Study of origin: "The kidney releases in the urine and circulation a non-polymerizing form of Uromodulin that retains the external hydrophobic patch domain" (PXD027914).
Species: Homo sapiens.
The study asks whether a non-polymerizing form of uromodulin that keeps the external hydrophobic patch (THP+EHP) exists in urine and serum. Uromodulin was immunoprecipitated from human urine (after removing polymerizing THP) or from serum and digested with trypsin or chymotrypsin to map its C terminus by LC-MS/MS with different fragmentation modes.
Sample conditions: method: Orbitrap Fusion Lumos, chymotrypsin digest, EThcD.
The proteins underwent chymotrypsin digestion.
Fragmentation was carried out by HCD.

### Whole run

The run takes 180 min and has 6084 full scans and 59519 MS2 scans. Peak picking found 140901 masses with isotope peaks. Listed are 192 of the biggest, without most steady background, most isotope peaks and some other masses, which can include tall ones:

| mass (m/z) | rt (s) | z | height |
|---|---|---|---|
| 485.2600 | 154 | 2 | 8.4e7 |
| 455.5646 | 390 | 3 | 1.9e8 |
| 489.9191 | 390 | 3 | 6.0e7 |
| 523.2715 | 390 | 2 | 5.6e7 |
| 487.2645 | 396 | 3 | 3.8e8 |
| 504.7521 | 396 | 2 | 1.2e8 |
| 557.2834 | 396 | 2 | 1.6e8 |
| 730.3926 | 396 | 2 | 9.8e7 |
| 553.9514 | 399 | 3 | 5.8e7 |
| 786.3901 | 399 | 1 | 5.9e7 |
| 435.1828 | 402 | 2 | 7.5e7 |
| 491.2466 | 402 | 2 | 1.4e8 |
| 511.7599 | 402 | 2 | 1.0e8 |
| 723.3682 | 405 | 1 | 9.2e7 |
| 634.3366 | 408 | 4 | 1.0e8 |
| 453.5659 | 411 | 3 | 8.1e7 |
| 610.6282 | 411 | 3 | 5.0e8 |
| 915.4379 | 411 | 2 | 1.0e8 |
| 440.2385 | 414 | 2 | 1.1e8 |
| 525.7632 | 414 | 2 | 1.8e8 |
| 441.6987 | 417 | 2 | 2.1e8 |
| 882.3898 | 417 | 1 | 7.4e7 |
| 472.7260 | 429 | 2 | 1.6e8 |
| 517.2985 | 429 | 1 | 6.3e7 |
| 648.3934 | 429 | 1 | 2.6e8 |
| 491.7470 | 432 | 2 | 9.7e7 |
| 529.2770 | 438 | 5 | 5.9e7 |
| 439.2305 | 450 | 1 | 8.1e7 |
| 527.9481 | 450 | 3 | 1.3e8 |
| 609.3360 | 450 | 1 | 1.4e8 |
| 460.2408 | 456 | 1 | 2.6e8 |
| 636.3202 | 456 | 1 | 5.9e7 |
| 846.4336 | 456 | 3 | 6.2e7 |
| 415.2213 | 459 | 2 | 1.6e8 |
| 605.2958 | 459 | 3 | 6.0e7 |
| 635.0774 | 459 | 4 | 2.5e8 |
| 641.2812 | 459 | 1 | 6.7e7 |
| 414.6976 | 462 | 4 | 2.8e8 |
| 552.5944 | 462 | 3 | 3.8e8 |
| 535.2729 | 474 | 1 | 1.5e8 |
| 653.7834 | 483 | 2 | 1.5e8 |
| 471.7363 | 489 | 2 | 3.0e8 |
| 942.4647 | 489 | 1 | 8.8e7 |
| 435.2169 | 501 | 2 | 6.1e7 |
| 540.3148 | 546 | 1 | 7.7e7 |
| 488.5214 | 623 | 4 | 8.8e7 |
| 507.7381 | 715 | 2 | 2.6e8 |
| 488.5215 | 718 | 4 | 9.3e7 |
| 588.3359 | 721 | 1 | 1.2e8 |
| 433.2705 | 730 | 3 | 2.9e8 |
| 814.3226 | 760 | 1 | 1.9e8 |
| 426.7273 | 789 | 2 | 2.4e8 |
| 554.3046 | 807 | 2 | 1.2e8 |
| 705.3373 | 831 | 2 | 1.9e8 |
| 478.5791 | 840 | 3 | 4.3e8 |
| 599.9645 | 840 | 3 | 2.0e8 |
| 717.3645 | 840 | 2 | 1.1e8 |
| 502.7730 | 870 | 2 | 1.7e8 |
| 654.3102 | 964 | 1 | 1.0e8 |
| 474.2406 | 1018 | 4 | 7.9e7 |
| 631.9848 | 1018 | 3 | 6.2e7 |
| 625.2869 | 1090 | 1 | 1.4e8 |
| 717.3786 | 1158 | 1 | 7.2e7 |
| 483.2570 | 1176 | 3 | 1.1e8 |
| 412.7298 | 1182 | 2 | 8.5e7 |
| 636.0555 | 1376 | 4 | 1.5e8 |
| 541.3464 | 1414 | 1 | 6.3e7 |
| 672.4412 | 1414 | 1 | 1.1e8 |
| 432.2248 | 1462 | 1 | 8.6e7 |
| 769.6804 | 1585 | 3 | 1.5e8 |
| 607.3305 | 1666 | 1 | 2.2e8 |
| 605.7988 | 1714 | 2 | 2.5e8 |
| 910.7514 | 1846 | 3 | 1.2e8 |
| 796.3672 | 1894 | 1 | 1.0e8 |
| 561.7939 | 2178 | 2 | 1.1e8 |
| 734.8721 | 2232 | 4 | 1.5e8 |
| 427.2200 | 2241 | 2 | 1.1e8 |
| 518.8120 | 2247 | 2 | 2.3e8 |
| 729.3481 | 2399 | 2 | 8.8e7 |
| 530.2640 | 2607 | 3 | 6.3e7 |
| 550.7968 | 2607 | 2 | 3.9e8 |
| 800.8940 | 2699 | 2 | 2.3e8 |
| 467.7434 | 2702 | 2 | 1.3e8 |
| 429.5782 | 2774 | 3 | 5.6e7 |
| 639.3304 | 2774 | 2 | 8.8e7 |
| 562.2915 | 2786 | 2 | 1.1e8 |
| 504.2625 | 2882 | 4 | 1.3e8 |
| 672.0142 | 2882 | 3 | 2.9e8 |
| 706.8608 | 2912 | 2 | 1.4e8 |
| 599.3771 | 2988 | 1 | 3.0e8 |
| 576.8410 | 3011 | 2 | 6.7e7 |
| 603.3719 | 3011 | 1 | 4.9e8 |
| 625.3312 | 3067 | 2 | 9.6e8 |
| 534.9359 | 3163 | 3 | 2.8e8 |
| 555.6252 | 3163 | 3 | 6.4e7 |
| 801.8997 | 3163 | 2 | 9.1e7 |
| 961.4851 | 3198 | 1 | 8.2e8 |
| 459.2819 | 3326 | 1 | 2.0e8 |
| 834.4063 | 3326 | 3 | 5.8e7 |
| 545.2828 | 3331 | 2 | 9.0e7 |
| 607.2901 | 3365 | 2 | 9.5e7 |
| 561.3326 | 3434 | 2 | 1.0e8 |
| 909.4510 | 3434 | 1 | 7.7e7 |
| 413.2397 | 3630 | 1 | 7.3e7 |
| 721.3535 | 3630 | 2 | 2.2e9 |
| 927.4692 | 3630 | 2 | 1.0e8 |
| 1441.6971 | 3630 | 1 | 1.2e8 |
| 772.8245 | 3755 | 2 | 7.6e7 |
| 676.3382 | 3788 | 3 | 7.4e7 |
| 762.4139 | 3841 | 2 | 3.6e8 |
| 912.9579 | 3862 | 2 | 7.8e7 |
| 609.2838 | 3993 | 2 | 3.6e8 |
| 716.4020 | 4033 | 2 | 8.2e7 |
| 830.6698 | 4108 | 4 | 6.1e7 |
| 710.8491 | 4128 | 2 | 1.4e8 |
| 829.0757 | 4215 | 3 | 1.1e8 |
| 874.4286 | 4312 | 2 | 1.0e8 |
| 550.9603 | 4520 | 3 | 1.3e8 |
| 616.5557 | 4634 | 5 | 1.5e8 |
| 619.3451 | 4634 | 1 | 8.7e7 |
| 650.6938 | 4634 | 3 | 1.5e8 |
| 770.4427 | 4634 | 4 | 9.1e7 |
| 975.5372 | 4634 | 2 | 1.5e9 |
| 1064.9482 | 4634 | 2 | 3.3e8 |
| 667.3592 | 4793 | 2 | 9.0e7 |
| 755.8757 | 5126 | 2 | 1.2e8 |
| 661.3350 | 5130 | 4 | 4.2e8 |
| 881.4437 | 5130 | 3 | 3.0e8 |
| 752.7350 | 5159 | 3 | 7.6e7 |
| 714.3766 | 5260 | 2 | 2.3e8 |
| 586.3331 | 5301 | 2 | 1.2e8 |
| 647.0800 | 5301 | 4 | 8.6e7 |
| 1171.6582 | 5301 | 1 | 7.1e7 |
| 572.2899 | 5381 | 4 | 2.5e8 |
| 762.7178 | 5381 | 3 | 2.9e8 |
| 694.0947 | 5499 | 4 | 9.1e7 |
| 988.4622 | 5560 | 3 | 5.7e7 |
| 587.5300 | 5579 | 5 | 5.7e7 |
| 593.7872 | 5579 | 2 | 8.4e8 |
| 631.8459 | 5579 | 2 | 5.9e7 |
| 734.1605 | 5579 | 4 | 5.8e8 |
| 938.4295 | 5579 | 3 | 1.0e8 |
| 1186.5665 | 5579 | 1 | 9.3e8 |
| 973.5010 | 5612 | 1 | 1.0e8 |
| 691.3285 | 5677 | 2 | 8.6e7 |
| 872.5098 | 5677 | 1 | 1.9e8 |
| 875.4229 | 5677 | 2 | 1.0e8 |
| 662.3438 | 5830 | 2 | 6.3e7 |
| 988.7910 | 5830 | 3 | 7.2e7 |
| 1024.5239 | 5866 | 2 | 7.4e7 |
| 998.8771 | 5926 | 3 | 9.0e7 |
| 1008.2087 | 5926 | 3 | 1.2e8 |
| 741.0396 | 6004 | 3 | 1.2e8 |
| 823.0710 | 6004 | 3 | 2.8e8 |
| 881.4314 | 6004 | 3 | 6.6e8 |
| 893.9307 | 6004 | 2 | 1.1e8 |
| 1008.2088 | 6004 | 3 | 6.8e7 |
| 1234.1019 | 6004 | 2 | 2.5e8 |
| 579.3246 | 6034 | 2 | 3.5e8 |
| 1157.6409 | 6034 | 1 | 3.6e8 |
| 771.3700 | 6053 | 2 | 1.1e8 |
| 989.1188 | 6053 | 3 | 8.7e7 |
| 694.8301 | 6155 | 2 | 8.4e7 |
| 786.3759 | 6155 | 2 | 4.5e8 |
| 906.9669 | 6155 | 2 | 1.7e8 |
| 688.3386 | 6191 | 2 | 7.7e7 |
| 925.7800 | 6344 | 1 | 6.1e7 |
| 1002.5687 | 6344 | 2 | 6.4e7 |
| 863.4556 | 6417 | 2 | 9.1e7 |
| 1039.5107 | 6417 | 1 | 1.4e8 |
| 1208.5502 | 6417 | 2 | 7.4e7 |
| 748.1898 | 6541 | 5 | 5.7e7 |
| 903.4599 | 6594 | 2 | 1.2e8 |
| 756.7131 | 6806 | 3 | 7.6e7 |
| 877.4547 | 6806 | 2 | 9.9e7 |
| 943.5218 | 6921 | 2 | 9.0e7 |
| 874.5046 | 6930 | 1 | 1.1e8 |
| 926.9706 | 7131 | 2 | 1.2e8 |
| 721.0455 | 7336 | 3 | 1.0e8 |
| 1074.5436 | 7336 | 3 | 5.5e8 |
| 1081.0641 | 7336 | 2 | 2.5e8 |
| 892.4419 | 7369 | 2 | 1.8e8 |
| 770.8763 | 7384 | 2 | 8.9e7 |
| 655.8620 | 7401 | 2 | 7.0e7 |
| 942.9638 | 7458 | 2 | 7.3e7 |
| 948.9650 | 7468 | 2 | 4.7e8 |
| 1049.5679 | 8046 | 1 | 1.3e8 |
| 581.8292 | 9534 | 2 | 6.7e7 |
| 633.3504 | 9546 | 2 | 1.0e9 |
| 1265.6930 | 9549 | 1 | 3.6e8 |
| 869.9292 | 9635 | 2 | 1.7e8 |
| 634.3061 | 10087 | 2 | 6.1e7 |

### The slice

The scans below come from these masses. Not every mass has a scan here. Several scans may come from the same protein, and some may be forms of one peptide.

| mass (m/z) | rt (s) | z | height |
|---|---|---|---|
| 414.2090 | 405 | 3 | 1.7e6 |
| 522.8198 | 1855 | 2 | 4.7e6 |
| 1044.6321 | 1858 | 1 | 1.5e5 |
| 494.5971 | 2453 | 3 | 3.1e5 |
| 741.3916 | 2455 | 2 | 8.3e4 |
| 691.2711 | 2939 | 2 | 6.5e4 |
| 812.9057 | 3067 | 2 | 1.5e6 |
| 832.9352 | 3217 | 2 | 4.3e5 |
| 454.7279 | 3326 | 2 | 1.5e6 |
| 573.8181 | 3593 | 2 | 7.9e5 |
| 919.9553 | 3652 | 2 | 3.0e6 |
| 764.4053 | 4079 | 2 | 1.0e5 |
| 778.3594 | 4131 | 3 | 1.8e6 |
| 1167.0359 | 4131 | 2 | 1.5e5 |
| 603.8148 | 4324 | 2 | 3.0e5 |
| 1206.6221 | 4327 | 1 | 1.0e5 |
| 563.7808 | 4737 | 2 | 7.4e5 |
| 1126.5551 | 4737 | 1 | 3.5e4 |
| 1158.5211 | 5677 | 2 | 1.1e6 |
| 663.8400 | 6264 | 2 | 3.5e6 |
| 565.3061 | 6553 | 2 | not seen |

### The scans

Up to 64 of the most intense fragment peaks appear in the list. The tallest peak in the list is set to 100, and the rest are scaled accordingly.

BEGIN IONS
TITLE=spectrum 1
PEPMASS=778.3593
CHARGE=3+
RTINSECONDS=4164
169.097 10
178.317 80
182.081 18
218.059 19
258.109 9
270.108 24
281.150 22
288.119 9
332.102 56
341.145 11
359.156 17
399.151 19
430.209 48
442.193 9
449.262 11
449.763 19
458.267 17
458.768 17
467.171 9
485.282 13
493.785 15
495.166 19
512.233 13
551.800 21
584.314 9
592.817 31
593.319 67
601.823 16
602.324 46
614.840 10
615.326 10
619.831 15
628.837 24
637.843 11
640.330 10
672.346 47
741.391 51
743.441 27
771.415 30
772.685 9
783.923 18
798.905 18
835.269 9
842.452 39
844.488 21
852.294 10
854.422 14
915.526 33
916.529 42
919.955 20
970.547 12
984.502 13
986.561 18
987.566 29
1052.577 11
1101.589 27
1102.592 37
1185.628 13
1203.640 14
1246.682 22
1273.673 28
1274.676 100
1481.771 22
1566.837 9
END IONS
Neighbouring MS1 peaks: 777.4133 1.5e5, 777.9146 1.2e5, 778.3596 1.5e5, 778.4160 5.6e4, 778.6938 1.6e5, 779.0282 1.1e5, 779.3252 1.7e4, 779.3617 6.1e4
Match: C(cam)GNYNQDPADDLKAVGGKPAGW
Est. probability: 99%
Other possibilities: none
Fragment ions: 332.10 -> b3 | 741.39 -> y15²⁺ | 430.21 -> y4 | 672.35 -> y7 | 842.45 -> y9 | 771.42 -> y8 | 1481.77 -> y15 | 919.96 -> y18²⁺ | 399.15 -> int DPAD | 218.06 -> b2 | 495.17 -> b4 | 798.91 -> y16²⁺ | 854.42 -> y17-NH3²⁺ | 512.23 -> int PADDL | 970.55 -> y10 | 341.15 -> int QDP | 852.29 -> b7 | 615.33 -> y6 | 640.33 -> int PADDLK | 772.69 -> parent-NH3³⁺ | 835.27 -> b7-NH3 | 467.17 -> a4

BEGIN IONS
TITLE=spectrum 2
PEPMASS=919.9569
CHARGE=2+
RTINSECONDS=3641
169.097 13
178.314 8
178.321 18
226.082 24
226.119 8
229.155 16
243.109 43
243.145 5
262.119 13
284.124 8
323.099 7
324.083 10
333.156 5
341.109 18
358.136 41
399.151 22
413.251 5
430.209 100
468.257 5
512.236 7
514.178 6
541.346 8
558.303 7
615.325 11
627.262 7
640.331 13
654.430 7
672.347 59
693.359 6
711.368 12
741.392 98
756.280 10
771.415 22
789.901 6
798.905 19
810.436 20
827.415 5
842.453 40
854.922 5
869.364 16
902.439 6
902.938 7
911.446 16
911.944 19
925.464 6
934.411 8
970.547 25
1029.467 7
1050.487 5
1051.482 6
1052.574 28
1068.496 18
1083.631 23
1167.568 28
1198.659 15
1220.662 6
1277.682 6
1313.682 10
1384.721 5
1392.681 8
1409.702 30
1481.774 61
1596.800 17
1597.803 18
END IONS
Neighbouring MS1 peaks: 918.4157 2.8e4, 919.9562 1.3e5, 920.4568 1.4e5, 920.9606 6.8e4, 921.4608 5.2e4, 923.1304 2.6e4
Compared with scan 1, this peptide measures about 494.16 Da lighter. Shared peaks include scan 1's y6, y7, y8, y9, y10, y15, y15²⁺ and y16²⁺. Moved by the same mass: that scan's b7 to 358.14 (b3 here).
Match: NQDPADDLKAVGGKPAGW
Est. probability: 99%
Other possibilities: none
Fragment ions: 430.21 -> y4 | 741.39 -> y15²⁺ | 1481.77 -> y15 | 672.35 -> y7 | 243.11 -> b2 | 358.14 -> b3 | 842.45 -> y9 | 1409.70 -> b14 | 1167.57 -> b11 | 970.55 -> y10 | 226.08 -> b2-NH3 | 1083.63 -> y11 | 399.15 -> int DPAD | 771.42 -> y8 | 911.94 -> parent-NH3²⁺ isotope | 798.91 -> y16²⁺ | 1597.80 -> y16 isotope | 1068.50 -> b10 | 341.11 -> b3-NH3 | 1596.80 -> y16 | 911.45 -> parent-NH3²⁺ | 869.36 -> b8 | 1198.66 -> y12 | 640.33 -> int PADDLK | 169.10 -> int PA | 262.12 -> y2 | 615.33 -> y6 | 756.28 -> b7 | 1313.68 -> y13 | 226.12 -> int PAG | 284.12 -> int DPA | 1392.68 -> b14-NH3 | 512.24 -> int PADDL | 558.30 -> y5 | 1051.48 -> b10-H2O isotope | 789.90 -> y16-H2O²⁺ | 1384.72 -> y14 | 333.16 -> y3 | 1050.49 -> b10-H2O | 243.15 -> int GGK

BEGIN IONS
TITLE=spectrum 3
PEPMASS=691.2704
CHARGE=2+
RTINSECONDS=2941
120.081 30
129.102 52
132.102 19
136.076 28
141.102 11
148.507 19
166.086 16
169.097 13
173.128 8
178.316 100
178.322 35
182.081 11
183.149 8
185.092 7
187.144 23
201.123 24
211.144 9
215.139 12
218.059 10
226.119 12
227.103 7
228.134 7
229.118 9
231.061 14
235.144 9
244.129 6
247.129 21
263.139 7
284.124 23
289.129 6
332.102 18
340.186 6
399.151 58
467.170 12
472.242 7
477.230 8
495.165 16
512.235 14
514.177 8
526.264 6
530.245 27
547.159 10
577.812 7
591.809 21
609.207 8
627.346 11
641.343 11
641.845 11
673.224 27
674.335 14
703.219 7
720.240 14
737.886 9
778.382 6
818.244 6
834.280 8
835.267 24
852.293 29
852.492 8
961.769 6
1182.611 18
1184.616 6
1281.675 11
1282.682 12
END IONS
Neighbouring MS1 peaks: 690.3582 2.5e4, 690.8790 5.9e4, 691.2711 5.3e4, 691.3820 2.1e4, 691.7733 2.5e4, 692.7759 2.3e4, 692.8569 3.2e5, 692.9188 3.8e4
Relative to scan 1, the neutral mass is about 951.53 Da lighter. Recurring here: that scan's b2, b3, b4 and b7. Shifted by that mass: scan 1's y15 to 530.25 (y5 here).
Match: C(cam)GNYNQDPADDL
Est. probability: 99%
Other possibilities: none
Fragment ions: 399.15 -> int DPAD | 852.29 -> b7 | 136.08 -> immonium Y | 530.25 -> y5 | 835.27 -> b7-NH3 | 284.12 -> int DPA | 247.13 -> y2 | 132.10 -> y1 | 332.10 -> b3 | 495.17 -> b4 | 720.24 -> b6-NH3 | 512.24 -> y5-H2O | 467.17 -> a4 | 218.06 -> b2 | 229.12 -> y2-H2O | 609.21 -> b5 | 834.28 -> b7-H2O

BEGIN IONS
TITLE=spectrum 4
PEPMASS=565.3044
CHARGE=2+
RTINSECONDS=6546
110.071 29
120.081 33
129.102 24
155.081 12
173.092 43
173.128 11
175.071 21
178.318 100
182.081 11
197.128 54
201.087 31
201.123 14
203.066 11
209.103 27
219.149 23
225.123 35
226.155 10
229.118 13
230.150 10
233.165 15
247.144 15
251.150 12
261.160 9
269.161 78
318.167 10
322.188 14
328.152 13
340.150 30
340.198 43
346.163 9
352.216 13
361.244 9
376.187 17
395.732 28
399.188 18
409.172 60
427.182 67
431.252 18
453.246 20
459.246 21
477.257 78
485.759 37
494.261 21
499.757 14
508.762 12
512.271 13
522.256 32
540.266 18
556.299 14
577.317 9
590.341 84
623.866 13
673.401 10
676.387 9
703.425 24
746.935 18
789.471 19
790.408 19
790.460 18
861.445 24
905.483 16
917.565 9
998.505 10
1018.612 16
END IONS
Match: (pyro)-QLDSLLHAHL
Est. probability: 99%
Other possibilities: none
Fragment ions: 590.34 -> y5 | 269.16 -> y2 | 477.26 -> y4 | 427.18 -> b4 | 409.17 -> b4-H2O | 197.13 -> a2 | 340.20 -> y3 | 225.12 -> b2 | 522.26 -> b5-H2O | 340.15 -> b3 | 110.07 -> immonium H | 395.73 -> y7²⁺ | 209.10 -> int HA | 861.45 -> b8 | 703.43 -> y6 | 175.07 -> int DS-CO | 459.25 -> y4-H2O | 453.25 -> y8²⁺ | 790.41 -> b7 | 540.27 -> b5 | 399.19 -> a4 | 790.46 -> y7 | 905.48 -> y8 | 322.19 -> y3-H2O | 556.30 -> parent-H2O²⁺ | 499.76 -> b9²⁺ | 201.12 -> int SL | 512.27 -> a5 | 229.12 -> int LD | 352.22 -> y6²⁺ | 251.15 -> y2-H2O | 203.07 -> int DS | 173.13 -> int SL-CO | 998.51 -> b9 | 346.16 -> int HAH

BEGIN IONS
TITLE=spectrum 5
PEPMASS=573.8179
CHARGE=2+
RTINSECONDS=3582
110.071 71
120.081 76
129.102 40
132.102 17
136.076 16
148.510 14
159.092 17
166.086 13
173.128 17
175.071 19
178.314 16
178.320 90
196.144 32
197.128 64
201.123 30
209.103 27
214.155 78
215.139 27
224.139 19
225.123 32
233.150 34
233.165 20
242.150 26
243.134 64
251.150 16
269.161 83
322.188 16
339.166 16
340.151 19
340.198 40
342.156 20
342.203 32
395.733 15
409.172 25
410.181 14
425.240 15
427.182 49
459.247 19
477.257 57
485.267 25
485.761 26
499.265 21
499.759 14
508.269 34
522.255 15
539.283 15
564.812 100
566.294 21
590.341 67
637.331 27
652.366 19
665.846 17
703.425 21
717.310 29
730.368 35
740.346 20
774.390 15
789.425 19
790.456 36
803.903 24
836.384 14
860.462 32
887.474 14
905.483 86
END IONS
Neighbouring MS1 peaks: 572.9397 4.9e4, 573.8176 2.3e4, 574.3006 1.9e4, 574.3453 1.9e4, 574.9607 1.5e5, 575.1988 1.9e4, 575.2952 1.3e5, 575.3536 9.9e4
Against scan 4, the neutral mass is about 17.03 Da heavier. Shared peaks include that scan's y2, y3, y4, y5, y6, y7, y7²⁺ and y8. Moved by the same mass, divided by the ion's charge: that scan's b2 to 242.15, b9²⁺ to 508.27.
Match: QLDSLLHAHL
Est. probability: 99%
Other possibilities: none
Fragment ions: 564.81 -> parent-H2O²⁺ | 905.48 -> y8 | 269.16 -> y2 | 214.16 -> a2 | 110.07 -> immonium H | 590.34 -> y5 | 477.26 -> y4 | 427.18 -> b4-NH3 | 340.20 -> y3 | 790.46 -> y7 | 508.27 -> b9²⁺ | 225.12 -> b2-NH3 | 860.46 -> b8-H2O | 201.12 -> int SL | 209.10 -> int HA | 242.15 -> b2 | 499.27 -> b9-H2O²⁺ | 703.43 -> y6 | 340.15 -> b3-NH3 | 459.25 -> y4-H2O | 224.14 -> b2-H2O | 789.43 -> b7-H2O | 652.37 -> b6-H2O | 173.13 -> int SL-CO | 132.10 -> y1 | 322.19 -> y3-H2O | 251.15 -> y2-H2O | 339.17 -> b3-H2O | 395.73 -> y7²⁺ | 539.28 -> b5-H2O | 887.47 -> y8-H2O | 499.76 -> b9-NH3²⁺

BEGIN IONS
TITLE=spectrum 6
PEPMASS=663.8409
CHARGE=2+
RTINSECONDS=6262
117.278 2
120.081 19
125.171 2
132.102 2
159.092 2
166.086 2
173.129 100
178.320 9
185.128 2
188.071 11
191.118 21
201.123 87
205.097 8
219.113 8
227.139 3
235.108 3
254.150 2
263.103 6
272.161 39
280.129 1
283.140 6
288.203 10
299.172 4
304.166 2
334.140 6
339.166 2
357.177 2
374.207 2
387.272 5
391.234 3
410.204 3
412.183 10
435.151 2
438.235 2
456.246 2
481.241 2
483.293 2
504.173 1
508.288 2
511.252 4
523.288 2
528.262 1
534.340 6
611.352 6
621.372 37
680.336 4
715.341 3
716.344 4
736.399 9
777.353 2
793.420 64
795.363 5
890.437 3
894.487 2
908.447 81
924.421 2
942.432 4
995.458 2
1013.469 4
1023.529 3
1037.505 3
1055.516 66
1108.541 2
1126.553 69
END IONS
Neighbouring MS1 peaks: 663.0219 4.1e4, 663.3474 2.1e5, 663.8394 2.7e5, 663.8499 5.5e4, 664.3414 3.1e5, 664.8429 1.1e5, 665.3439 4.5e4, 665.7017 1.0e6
Match: SLAFDGDSFVRL
Est. probability: 99%
Other possibilities: none
Fragment ions: 173.13 -> a2 | 201.12 -> b2 | 908.45 -> y8 | 1126.55 -> y10 | 1055.52 -> y9 | 793.42 -> y7 | 272.16 -> b3 | 621.37 -> y5 | 191.12 -> int AF-CO | 120.08 -> immonium F | 288.20 -> y2 | 736.40 -> y6 | 219.11 -> int AF | 334.14 -> int AFD | 534.34 -> y4 | 263.10 -> int FD | 387.27 -> y3 | 235.11 -> int SF | 890.44 -> y8-H2O | 1037.51 -> y9-H2O | 1108.54 -> y10-H2O | 254.15 -> b3-H2O | 185.13 -> int LA | 435.15 -> int FDGD | 132.10 -> y1 | 528.26 -> y9²⁺

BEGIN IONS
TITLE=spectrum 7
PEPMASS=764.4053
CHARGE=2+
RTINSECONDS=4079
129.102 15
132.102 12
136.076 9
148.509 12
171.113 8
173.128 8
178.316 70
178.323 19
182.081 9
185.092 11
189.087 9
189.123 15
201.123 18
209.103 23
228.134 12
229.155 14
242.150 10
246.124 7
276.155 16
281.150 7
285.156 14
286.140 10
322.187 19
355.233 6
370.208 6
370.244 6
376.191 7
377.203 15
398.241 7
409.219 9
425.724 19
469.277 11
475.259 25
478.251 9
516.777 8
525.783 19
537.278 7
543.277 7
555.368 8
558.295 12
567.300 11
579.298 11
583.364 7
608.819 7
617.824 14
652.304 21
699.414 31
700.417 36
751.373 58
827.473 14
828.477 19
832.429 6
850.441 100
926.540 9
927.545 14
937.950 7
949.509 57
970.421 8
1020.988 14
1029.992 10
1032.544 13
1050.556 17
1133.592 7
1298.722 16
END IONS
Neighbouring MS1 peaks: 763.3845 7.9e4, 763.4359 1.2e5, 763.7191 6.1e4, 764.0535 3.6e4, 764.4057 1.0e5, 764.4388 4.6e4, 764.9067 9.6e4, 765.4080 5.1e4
Match: AHLSGADVVVTTTSGL
Est. probability: 99%
Other possibilities: none
Fragment ions: 850.44 -> b9 | 751.37 -> b8 | 949.51 -> b10 | 475.26 -> b10²⁺ | 209.10 -> b2 | 652.30 -> b7 | 525.78 -> b11²⁺ | 322.19 -> b3 | 425.72 -> b9²⁺ | 201.12 -> int LS | 1050.56 -> b11 | 276.16 -> y3 | 377.20 -> y4 | 189.12 -> y2 | 617.82 -> b13-H2O²⁺ | 1032.54 -> b11-H2O | 132.10 -> y1 | 567.30 -> b12-H2O²⁺ | 579.30 -> y6 | 286.14 -> int ADV | 478.25 -> y5 | 189.09 -> int TS | 409.22 -> b4 | 173.13 -> int LS-CO | 516.78 -> b11-H2O²⁺ | 171.11 -> y2-H2O | 537.28 -> b6 | 376.19 -> b8²⁺ | 1133.59 -> b12-H2O | 832.43 -> b9-H2O

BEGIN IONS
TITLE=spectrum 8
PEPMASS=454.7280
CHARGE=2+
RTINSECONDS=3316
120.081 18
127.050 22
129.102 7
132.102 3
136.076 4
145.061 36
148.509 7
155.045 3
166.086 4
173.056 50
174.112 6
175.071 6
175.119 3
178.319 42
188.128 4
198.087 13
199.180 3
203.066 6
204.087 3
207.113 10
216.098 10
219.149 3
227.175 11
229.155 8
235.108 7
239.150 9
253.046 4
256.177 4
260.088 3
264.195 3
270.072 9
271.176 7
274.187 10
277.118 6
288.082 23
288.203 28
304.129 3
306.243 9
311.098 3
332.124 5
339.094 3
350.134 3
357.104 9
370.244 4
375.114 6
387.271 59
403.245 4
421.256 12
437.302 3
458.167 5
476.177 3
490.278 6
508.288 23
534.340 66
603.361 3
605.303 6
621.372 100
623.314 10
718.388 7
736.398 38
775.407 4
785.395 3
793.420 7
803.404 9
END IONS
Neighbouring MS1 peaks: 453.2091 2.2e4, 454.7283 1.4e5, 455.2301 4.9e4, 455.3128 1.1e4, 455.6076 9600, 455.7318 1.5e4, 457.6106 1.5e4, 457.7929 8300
Against scan 6, this peptide measures about 418.23 Da lighter. The peaks in common include scan 6's y1, y2, y3, y4, y5, y6 and y7.
Match: DGDSFVRL
Est. probability: 99%
Other possibilities: none
Fragment ions: 621.37 -> y5 | 534.34 -> y4 | 387.27 -> y3 | 173.06 -> b2 | 736.40 -> y6 | 145.06 -> a2 | 288.20 -> y2 | 288.08 -> b3 | 120.08 -> immonium F | 207.11 -> int SF-CO | 357.10 -> b4-H2O | 270.07 -> b3-H2O | 793.42 -> y7 | 718.39 -> y6-H2O | 235.11 -> int SF | 271.18 -> y2-NH3 | 490.28 -> int SFVR | 175.07 -> int DS-CO | 375.11 -> b4 | 203.07 -> int DS | 332.12 -> int DSF-H2O | 775.41 -> y7-H2O | 370.24 -> y3-NH3 | 256.18 -> int VR | 403.25 -> int FVR | 132.10 -> y1 | 260.09 -> a3 | 603.36 -> y5-H2O | 155.05 -> b2-H2O | 350.13 -> int DSF

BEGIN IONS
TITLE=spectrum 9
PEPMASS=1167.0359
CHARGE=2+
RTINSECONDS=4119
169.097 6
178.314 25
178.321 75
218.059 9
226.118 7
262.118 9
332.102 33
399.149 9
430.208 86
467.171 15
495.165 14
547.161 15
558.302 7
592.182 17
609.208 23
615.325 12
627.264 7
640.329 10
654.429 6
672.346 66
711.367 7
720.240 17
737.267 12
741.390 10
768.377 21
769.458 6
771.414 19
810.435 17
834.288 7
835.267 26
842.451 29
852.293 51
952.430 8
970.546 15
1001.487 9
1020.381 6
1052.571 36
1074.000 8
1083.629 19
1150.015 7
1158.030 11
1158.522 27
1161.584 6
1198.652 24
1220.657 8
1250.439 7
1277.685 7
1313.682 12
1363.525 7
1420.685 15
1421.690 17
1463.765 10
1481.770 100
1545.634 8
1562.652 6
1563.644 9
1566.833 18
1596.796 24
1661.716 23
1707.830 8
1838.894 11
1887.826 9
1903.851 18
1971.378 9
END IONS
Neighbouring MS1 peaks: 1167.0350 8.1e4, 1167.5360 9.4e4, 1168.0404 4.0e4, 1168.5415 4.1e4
Same neutral mass as scan 1, in a different charge state. The peaks in common include scan 1's y4, y6, y7, y8, y9, y10, y15 and y15²⁺.
Match: C(cam)GNYNQDPADDLKAVGGKPAGW
Est. probability: 99%
Other possibilities: none
Fragment ions: 1481.77 -> y15 | 430.21 -> y4 | 672.35 -> y7 | 852.29 -> b7 | 332.10 -> b3 | 842.45 -> y9 | 1158.52 -> parent-NH3²⁺ | 835.27 -> b7-NH3 | 1596.80 -> y16 | 1198.65 -> y12 | 609.21 -> b5 | 1661.72 -> b15 | 1083.63 -> y11 | 771.41 -> y8 | 1903.85 -> b18 | 592.18 -> b5-NH3 | 720.24 -> b6-NH3 | 970.55 -> y10 | 467.17 -> a4 | 495.17 -> b4 | 615.33 -> y6 | 1313.68 -> y13 | 737.27 -> b6 | 1838.89 -> y18 | 1158.03 -> parent-H2O²⁺ | 640.33 -> int PADDLK | 1463.77 -> y15-H2O | 741.39 -> y15²⁺ | 1563.64 -> b14 isotope | 1001.49 -> y19²⁺ | 262.12 -> y2 | 218.06 -> b2 | 399.15 -> int DPAD | 1707.83 -> y17-NH3 | 952.43 -> b18²⁺ | 1545.63 -> b14-NH3 | 1250.44 -> b11 | 558.30 -> y5 | 226.12 -> int PAG | 834.29 -> b7-H2O | 1363.53 -> b12 | 169.10 -> int PA | 1020.38 -> b9 | 1562.65 -> b14

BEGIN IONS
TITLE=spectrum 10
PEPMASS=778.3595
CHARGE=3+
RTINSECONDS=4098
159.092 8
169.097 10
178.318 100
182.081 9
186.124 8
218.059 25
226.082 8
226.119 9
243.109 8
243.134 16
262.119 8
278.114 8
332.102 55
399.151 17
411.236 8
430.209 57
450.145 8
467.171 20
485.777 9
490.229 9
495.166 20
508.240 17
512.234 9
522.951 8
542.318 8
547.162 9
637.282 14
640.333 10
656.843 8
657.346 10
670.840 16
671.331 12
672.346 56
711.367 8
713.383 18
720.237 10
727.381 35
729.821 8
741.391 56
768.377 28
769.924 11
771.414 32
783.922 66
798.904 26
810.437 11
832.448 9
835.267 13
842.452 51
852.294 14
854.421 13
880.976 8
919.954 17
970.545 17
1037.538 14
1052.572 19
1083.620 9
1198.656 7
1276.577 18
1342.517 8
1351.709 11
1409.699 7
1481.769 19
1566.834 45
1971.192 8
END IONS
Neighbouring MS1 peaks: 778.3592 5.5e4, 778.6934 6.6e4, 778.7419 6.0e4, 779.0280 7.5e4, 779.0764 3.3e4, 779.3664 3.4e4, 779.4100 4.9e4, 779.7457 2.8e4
The same neutral mass as scan 9, at another charge and at about the same time. Recurring here: scan 9's y7, y8, y9, y10, y11, y12, y15 and y15²⁺.
Match: C(cam)GNYNQDPADDLKAVGGKPAGW
Est. probability: 99%
Other possibilities: none
Fragment ions: 430.21 -> y4 | 741.39 -> y15²⁺ | 672.35 -> y7 | 332.10 -> b3 | 842.45 -> y9 | 771.41 -> y8 | 798.90 -> y16²⁺ | 218.06 -> b2 | 467.17 -> a4 | 495.17 -> b4 | 1481.77 -> y15 | 919.95 -> y18²⁺ | 970.55 -> y10 | 399.15 -> int DPAD | 852.29 -> b7 | 854.42 -> y17-NH3²⁺ | 835.27 -> b7-NH3 | 169.10 -> int PA | 720.24 -> b6-NH3 | 657.35 -> y13²⁺ | 640.33 -> int PADDLK | 485.78 -> y10²⁺ | 226.12 -> int PAG | 1083.62 -> y11 | 512.23 -> int PADDL | 186.12 -> int GK | 542.32 -> y11²⁺ | 243.11 -> int NQ | 262.12 -> y2 | 278.11 -> int NY | 159.09 -> immonium W | 1198.66 -> y12

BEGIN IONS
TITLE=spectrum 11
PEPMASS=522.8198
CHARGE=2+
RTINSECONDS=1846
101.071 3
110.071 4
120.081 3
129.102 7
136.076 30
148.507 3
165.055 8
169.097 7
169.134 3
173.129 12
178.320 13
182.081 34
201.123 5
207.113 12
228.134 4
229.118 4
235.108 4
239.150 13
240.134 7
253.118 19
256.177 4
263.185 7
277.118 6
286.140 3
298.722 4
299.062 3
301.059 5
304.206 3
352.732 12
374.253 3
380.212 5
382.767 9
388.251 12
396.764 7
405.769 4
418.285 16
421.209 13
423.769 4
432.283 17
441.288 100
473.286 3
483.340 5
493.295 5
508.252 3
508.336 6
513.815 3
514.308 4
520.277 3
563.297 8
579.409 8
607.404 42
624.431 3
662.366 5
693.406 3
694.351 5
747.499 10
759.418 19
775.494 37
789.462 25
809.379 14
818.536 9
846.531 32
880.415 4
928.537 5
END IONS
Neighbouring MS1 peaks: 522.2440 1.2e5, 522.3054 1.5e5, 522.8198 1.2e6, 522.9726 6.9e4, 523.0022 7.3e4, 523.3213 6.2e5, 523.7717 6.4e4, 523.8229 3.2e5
Match: VRLRVPAAY
Est. probability: 99%
Other possibilities: none
Fragment ions: 607.40 -> b5-NH3 | 775.49 -> b7-NH3 | 182.08 -> y1 | 846.53 -> b8-NH3 | 136.08 -> immonium Y | 789.46 -> y7 | 253.12 -> y2 | 432.28 -> b8²⁺ | 421.21 -> y4 | 239.15 -> b2-NH3 | 352.73 -> b6-NH3²⁺ | 388.25 -> b7-NH3²⁺ | 169.10 -> int PA | 263.19 -> b4²⁺ | 396.76 -> b7²⁺ | 240.13 -> int PAA | 508.34 -> b4-NH3 | 928.54 -> y8-NH3 | 423.77 -> b8-NH3²⁺ | 256.18 -> b2 | 235.11 -> y2-H2O | 514.31 -> parent-NH3²⁺ | 520.28 -> y5 | 473.29 -> y8²⁺ | 304.21 -> b5-NH3²⁺ | 624.43 -> b5 | 513.82 -> parent-H2O²⁺

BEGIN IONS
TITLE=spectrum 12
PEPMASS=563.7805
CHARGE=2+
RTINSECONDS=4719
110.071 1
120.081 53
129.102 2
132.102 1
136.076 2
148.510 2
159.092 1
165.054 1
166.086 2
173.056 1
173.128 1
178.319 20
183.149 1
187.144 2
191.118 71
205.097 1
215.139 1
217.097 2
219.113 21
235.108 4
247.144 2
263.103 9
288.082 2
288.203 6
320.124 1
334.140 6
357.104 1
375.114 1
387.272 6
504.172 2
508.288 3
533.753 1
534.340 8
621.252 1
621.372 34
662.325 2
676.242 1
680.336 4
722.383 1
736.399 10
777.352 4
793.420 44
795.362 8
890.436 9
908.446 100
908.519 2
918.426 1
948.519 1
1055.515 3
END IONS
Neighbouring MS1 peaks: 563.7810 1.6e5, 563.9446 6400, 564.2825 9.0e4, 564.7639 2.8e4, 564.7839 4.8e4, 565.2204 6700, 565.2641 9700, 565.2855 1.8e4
Compared with scan 6, the neutral mass is about 200.12 Da lighter. Shared peaks include scan 6's y2, y3, y4, y5, y6, y7, y8 and y9.
Match: AFDGDSFVRL
Est. probability: 99%
Other possibilities: none
Fragment ions: 908.45 -> y8 | 191.12 -> a2 | 120.08 -> immonium F | 793.42 -> y7 | 621.37 -> y5 | 219.11 -> b2 | 736.40 -> y6 | 890.44 -> y8-H2O | 263.10 -> int FD | 534.34 -> y4 | 288.20 -> y2 | 334.14 -> b3 | 387.27 -> y3 | 235.11 -> int SF | 1055.52 -> y9 | 288.08 -> int DGD | 217.10 -> int SF-H2O | 247.14 -> int FV | 173.06 -> int DG | 132.10 -> y1 | 320.12 -> int FDG | 375.11 -> int DGDS

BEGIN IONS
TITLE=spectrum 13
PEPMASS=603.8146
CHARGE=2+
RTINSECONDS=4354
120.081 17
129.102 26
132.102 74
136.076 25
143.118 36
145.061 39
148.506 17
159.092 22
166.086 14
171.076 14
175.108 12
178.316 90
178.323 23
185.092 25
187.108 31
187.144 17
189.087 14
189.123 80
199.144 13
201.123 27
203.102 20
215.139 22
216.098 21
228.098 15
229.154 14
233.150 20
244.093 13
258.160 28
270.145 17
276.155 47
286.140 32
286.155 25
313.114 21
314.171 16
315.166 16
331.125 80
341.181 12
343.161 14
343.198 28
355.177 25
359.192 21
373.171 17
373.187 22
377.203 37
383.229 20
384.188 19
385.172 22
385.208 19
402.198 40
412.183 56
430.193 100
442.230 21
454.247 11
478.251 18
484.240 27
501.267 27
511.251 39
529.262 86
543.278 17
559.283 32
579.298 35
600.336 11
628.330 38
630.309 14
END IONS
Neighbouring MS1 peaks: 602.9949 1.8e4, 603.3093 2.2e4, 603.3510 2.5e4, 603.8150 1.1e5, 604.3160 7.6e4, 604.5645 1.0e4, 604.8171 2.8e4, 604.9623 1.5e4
Relative to scan 7, the neutral mass is about 321.18 Da lighter. Recurring here: that scan's y1, y2, y3, y4, y5 and y6. Moved by the same mass: scan 7's b6 to 216.10 (b3 here), b7 to 331.13 (b4 here), b8 to 430.19 (b5 here), b9 to 529.26 (b6 here), b10 to 628.33 (b7 here).
Match: SGADVVVTTTSGL
Est. probability: 99%
Other possibilities: none
Fragment ions: 430.19 -> b5 | 529.26 -> b6 | 331.13 -> b4 | 189.12 -> y2 | 132.10 -> y1 | 412.18 -> b5-H2O | 276.16 -> y3 | 402.20 -> a5 | 511.25 -> b6-H2O | 145.06 -> b2 | 628.33 -> b7 | 377.20 -> y4 | 579.30 -> y6 | 286.14 -> int ADV | 501.27 -> a6 | 201.12 -> int VT | 185.09 -> int TT-H2O | 216.10 -> b3 | 359.19 -> y4-H2O | 313.11 -> b4-H2O | 203.10 -> int TT | 385.21 -> int ADVV | 478.25 -> y5 | 314.17 -> int DVV | 189.09 -> int TS | 171.08 -> int TS-H2O | 343.16 -> int GADV | 199.14 -> int VV | 244.09 -> int GAD | 175.11 -> int TT-CO | 600.34 -> a7

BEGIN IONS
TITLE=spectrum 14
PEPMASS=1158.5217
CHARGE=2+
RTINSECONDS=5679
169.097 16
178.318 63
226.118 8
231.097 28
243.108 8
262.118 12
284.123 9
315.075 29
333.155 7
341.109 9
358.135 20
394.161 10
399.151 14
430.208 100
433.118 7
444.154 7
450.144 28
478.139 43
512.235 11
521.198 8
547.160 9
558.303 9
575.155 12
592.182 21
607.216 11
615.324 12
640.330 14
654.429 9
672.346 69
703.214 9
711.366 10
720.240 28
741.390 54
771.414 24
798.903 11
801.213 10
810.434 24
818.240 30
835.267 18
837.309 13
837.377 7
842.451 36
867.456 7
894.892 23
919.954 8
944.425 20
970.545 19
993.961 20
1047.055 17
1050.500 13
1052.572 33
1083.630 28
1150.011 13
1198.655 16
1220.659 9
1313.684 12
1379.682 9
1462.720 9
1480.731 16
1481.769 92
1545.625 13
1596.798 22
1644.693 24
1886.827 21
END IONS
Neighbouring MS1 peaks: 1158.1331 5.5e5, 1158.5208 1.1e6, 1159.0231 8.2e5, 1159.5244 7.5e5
Compared with scan 1, this peptide measures about 17.03 Da lighter. The peaks in common include that scan's y7, y8, y9, y10, y15, y15²⁺, y16²⁺ and y18²⁺. Shifted by that mass: scan 1's b3 to 315.08, b4 to 478.14, b7 to 835.27.
Match: C(cam)GN(-nh3)YNQDPADDLKAVGGKPAGW
Est. probability: 75%
Other possibilities: none
Fragment ions: 430.21 -> y4 | 1481.77 -> y15 | 672.35 -> y7 | 741.39 -> y15²⁺ | 478.14 -> b4 | 842.45 -> y9 | 818.24 -> b7-NH3 | 315.08 -> b3 | 720.24 -> b6 | 1083.63 -> y11 | 450.14 -> a4 | 771.41 -> y8 | 1644.69 -> b15 | 1596.80 -> y16 | 592.18 -> b5 | 1886.83 -> b18 | 358.14 -> int NQD | 970.55 -> y10 | 835.27 -> b7 | 1198.66 -> y12 | 169.10 -> int PA | 399.15 -> int DPAD | 640.33 -> int PADDLK | 1150.01 -> parent-NH3²⁺ | 1545.63 -> b14 | 615.32 -> y6 | 575.16 -> b5-NH3 | 1313.68 -> y13 | 262.12 -> y2 | 512.24 -> int PADDL | 798.90 -> y16²⁺ | 284.12 -> int DPA | 703.21 -> b6-NH3 | 558.30 -> y5 | 226.12 -> int PAG | 243.11 -> int NQ | 919.95 -> y18²⁺ | 521.20 -> int YNQD | 333.16 -> y3

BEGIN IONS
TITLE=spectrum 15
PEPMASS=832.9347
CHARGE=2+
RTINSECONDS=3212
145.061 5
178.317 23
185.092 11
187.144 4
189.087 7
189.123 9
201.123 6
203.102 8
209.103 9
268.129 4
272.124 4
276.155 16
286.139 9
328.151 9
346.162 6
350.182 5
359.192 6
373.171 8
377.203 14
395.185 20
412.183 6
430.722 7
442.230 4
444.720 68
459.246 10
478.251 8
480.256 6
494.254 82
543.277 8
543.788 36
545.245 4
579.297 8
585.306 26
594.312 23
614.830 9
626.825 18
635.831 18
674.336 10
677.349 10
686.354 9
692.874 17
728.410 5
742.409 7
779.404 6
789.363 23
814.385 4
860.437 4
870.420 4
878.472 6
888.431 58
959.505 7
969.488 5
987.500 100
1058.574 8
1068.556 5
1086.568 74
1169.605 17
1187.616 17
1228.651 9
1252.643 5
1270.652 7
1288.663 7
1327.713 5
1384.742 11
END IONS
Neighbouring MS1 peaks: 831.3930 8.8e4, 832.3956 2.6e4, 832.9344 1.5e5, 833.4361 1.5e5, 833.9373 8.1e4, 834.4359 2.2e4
Compared with scan 7, the neutral mass is about 137.06 Da heavier. The peaks in common include scan 7's y2, y3, y4, y5 and y6. Moved by the same mass: that scan's b2 to 346.16 (b3 here), b3 to 459.25 (b4 here), b6 to 674.34 (b7 here), b7 to 789.36 (b8 here), b8 to 888.43 (b9 here).
Match: HAHLSGADVVVTTTSGL
Est. probability: 99%
Other possibilities: none
Fragment ions: 987.50 -> b10 | 494.25 -> b10²⁺ | 1086.57 -> b11 | 444.72 -> b9²⁺ | 888.43 -> b9 | 543.79 -> b11²⁺ | 585.31 -> b12-H2O²⁺ | 594.31 -> b12²⁺ | 789.36 -> b8 | 395.19 -> b8²⁺ | 635.83 -> b13-H2O²⁺ | 1169.61 -> b12-H2O | 1187.62 -> b12 | 276.16 -> y3 | 377.20 -> y4 | 185.09 -> int TT-H2O | 674.34 -> b7 | 459.25 -> b4 | 209.10 -> b2 | 286.14 -> int ADV | 686.35 -> b14-H2O²⁺ | 189.12 -> y2 | 328.15 -> b3-H2O | 203.10 -> int TT | 478.25 -> y5 | 1058.57 -> a11 | 579.30 -> y6 | 1270.65 -> b13-H2O | 959.51 -> a10 | 1288.66 -> b13 | 189.09 -> int TS | 346.16 -> b3 | 359.19 -> y4-H2O | 201.12 -> int LS | 145.06 -> int SG | 969.49 -> b10-H2O | 1068.56 -> b11-H2O | 870.42 -> b9-H2O | 860.44 -> a9

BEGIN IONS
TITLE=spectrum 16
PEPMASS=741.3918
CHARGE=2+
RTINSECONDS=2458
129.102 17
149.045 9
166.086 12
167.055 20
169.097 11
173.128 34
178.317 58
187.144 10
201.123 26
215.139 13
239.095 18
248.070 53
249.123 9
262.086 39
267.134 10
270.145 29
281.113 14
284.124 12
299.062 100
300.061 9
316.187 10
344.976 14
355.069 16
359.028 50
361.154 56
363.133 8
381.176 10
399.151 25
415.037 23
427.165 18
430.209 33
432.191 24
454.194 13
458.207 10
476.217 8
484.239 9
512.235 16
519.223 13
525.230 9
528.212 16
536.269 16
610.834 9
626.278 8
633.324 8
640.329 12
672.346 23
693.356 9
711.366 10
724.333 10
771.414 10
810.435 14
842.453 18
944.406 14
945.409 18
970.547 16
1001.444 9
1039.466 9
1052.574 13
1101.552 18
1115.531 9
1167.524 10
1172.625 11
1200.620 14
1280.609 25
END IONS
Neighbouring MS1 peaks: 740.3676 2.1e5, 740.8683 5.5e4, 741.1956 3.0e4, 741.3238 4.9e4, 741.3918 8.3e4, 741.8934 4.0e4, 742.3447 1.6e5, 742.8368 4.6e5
Against scan 2, this peptide measures about 357.13 Da lighter. Shared peaks include that scan's y4, y7, y8, y9 and y10. Shifted by that mass: scan 2's b7 to 399.15 (b4 here), b8 to 512.24 (b5 here), b10 to 711.37 (b7 here), b11 to 810.44 (b8 here), b14 to 1052.57 (b11 here).
Match: PADDLKAVGGKPAGW
Est. probability: 99%
Other possibilities: none
Fragment ions: 430.21 -> y4 | 399.15 -> b4 | 672.35 -> y7 | 842.45 -> y9 | 512.24 -> b5 | 970.55 -> y10 | 810.44 -> b8 | 1052.57 -> b11 | 640.33 -> b6 | 284.12 -> b3 | 169.10 -> b2 | 711.37 -> b7 | 771.41 -> y8 | 693.36 -> b7-H2O | 484.24 -> a5 | 610.83 -> b13²⁺

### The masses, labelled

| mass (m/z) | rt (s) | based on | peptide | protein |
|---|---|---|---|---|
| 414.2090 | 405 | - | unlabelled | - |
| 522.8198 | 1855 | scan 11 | VRLRVPAAY | FCGBP |
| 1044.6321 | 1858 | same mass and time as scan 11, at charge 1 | VRLRVPAAY | FCGBP |
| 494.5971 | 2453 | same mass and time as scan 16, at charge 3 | PADDLKAVGGKPAGW | FCGBP |
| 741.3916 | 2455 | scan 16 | PADDLKAVGGKPAGW | FCGBP |
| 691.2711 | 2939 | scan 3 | C(cam)GNYNQDPADDL | FCGBP |
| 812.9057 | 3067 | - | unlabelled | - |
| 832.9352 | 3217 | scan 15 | HAHLSGADVVVTTTSGL | FCGBP |
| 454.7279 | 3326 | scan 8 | DGDSFVRL | FCGBP |
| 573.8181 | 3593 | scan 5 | QLDSLLHAHL | FCGBP |
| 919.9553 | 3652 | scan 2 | NQDPADDLKAVGGKPAGW | FCGBP |
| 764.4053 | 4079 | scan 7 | AHLSGADVVVTTTSGL | FCGBP |
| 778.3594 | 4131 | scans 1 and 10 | C(cam)GNYNQDPADDLKAVGGKPAGW | FCGBP |
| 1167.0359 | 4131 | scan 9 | C(cam)GNYNQDPADDLKAVGGKPAGW | FCGBP |
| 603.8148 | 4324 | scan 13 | SGADVVVTTTSGL | FCGBP |
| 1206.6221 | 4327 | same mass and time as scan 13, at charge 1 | SGADVVVTTTSGL | FCGBP |
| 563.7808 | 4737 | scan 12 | AFDGDSFVRL | FCGBP |
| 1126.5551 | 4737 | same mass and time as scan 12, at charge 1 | AFDGDSFVRL | FCGBP |
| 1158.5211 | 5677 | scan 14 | C(cam)GN(-nh3)YNQDPADDLKAVGGKPAGW (uncertain) | FCGBP, if the peptide is right |
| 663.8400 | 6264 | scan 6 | SLAFDGDSFVRL | FCGBP |
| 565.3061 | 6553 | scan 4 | (pyro)-QLDSLLHAHL | FCGBP |

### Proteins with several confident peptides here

- Scans 1, 2, 3, 4, 5, 6, 7, 8, 9, 10, 11, 12, 13, 15 and 16: 12 peptides of IgGFc-binding protein (FCGBP, Q9Y6R7). These scans cover residues 2163-2203 and 2211-2232 of its 5405 residues. Scan 14 may belong here too.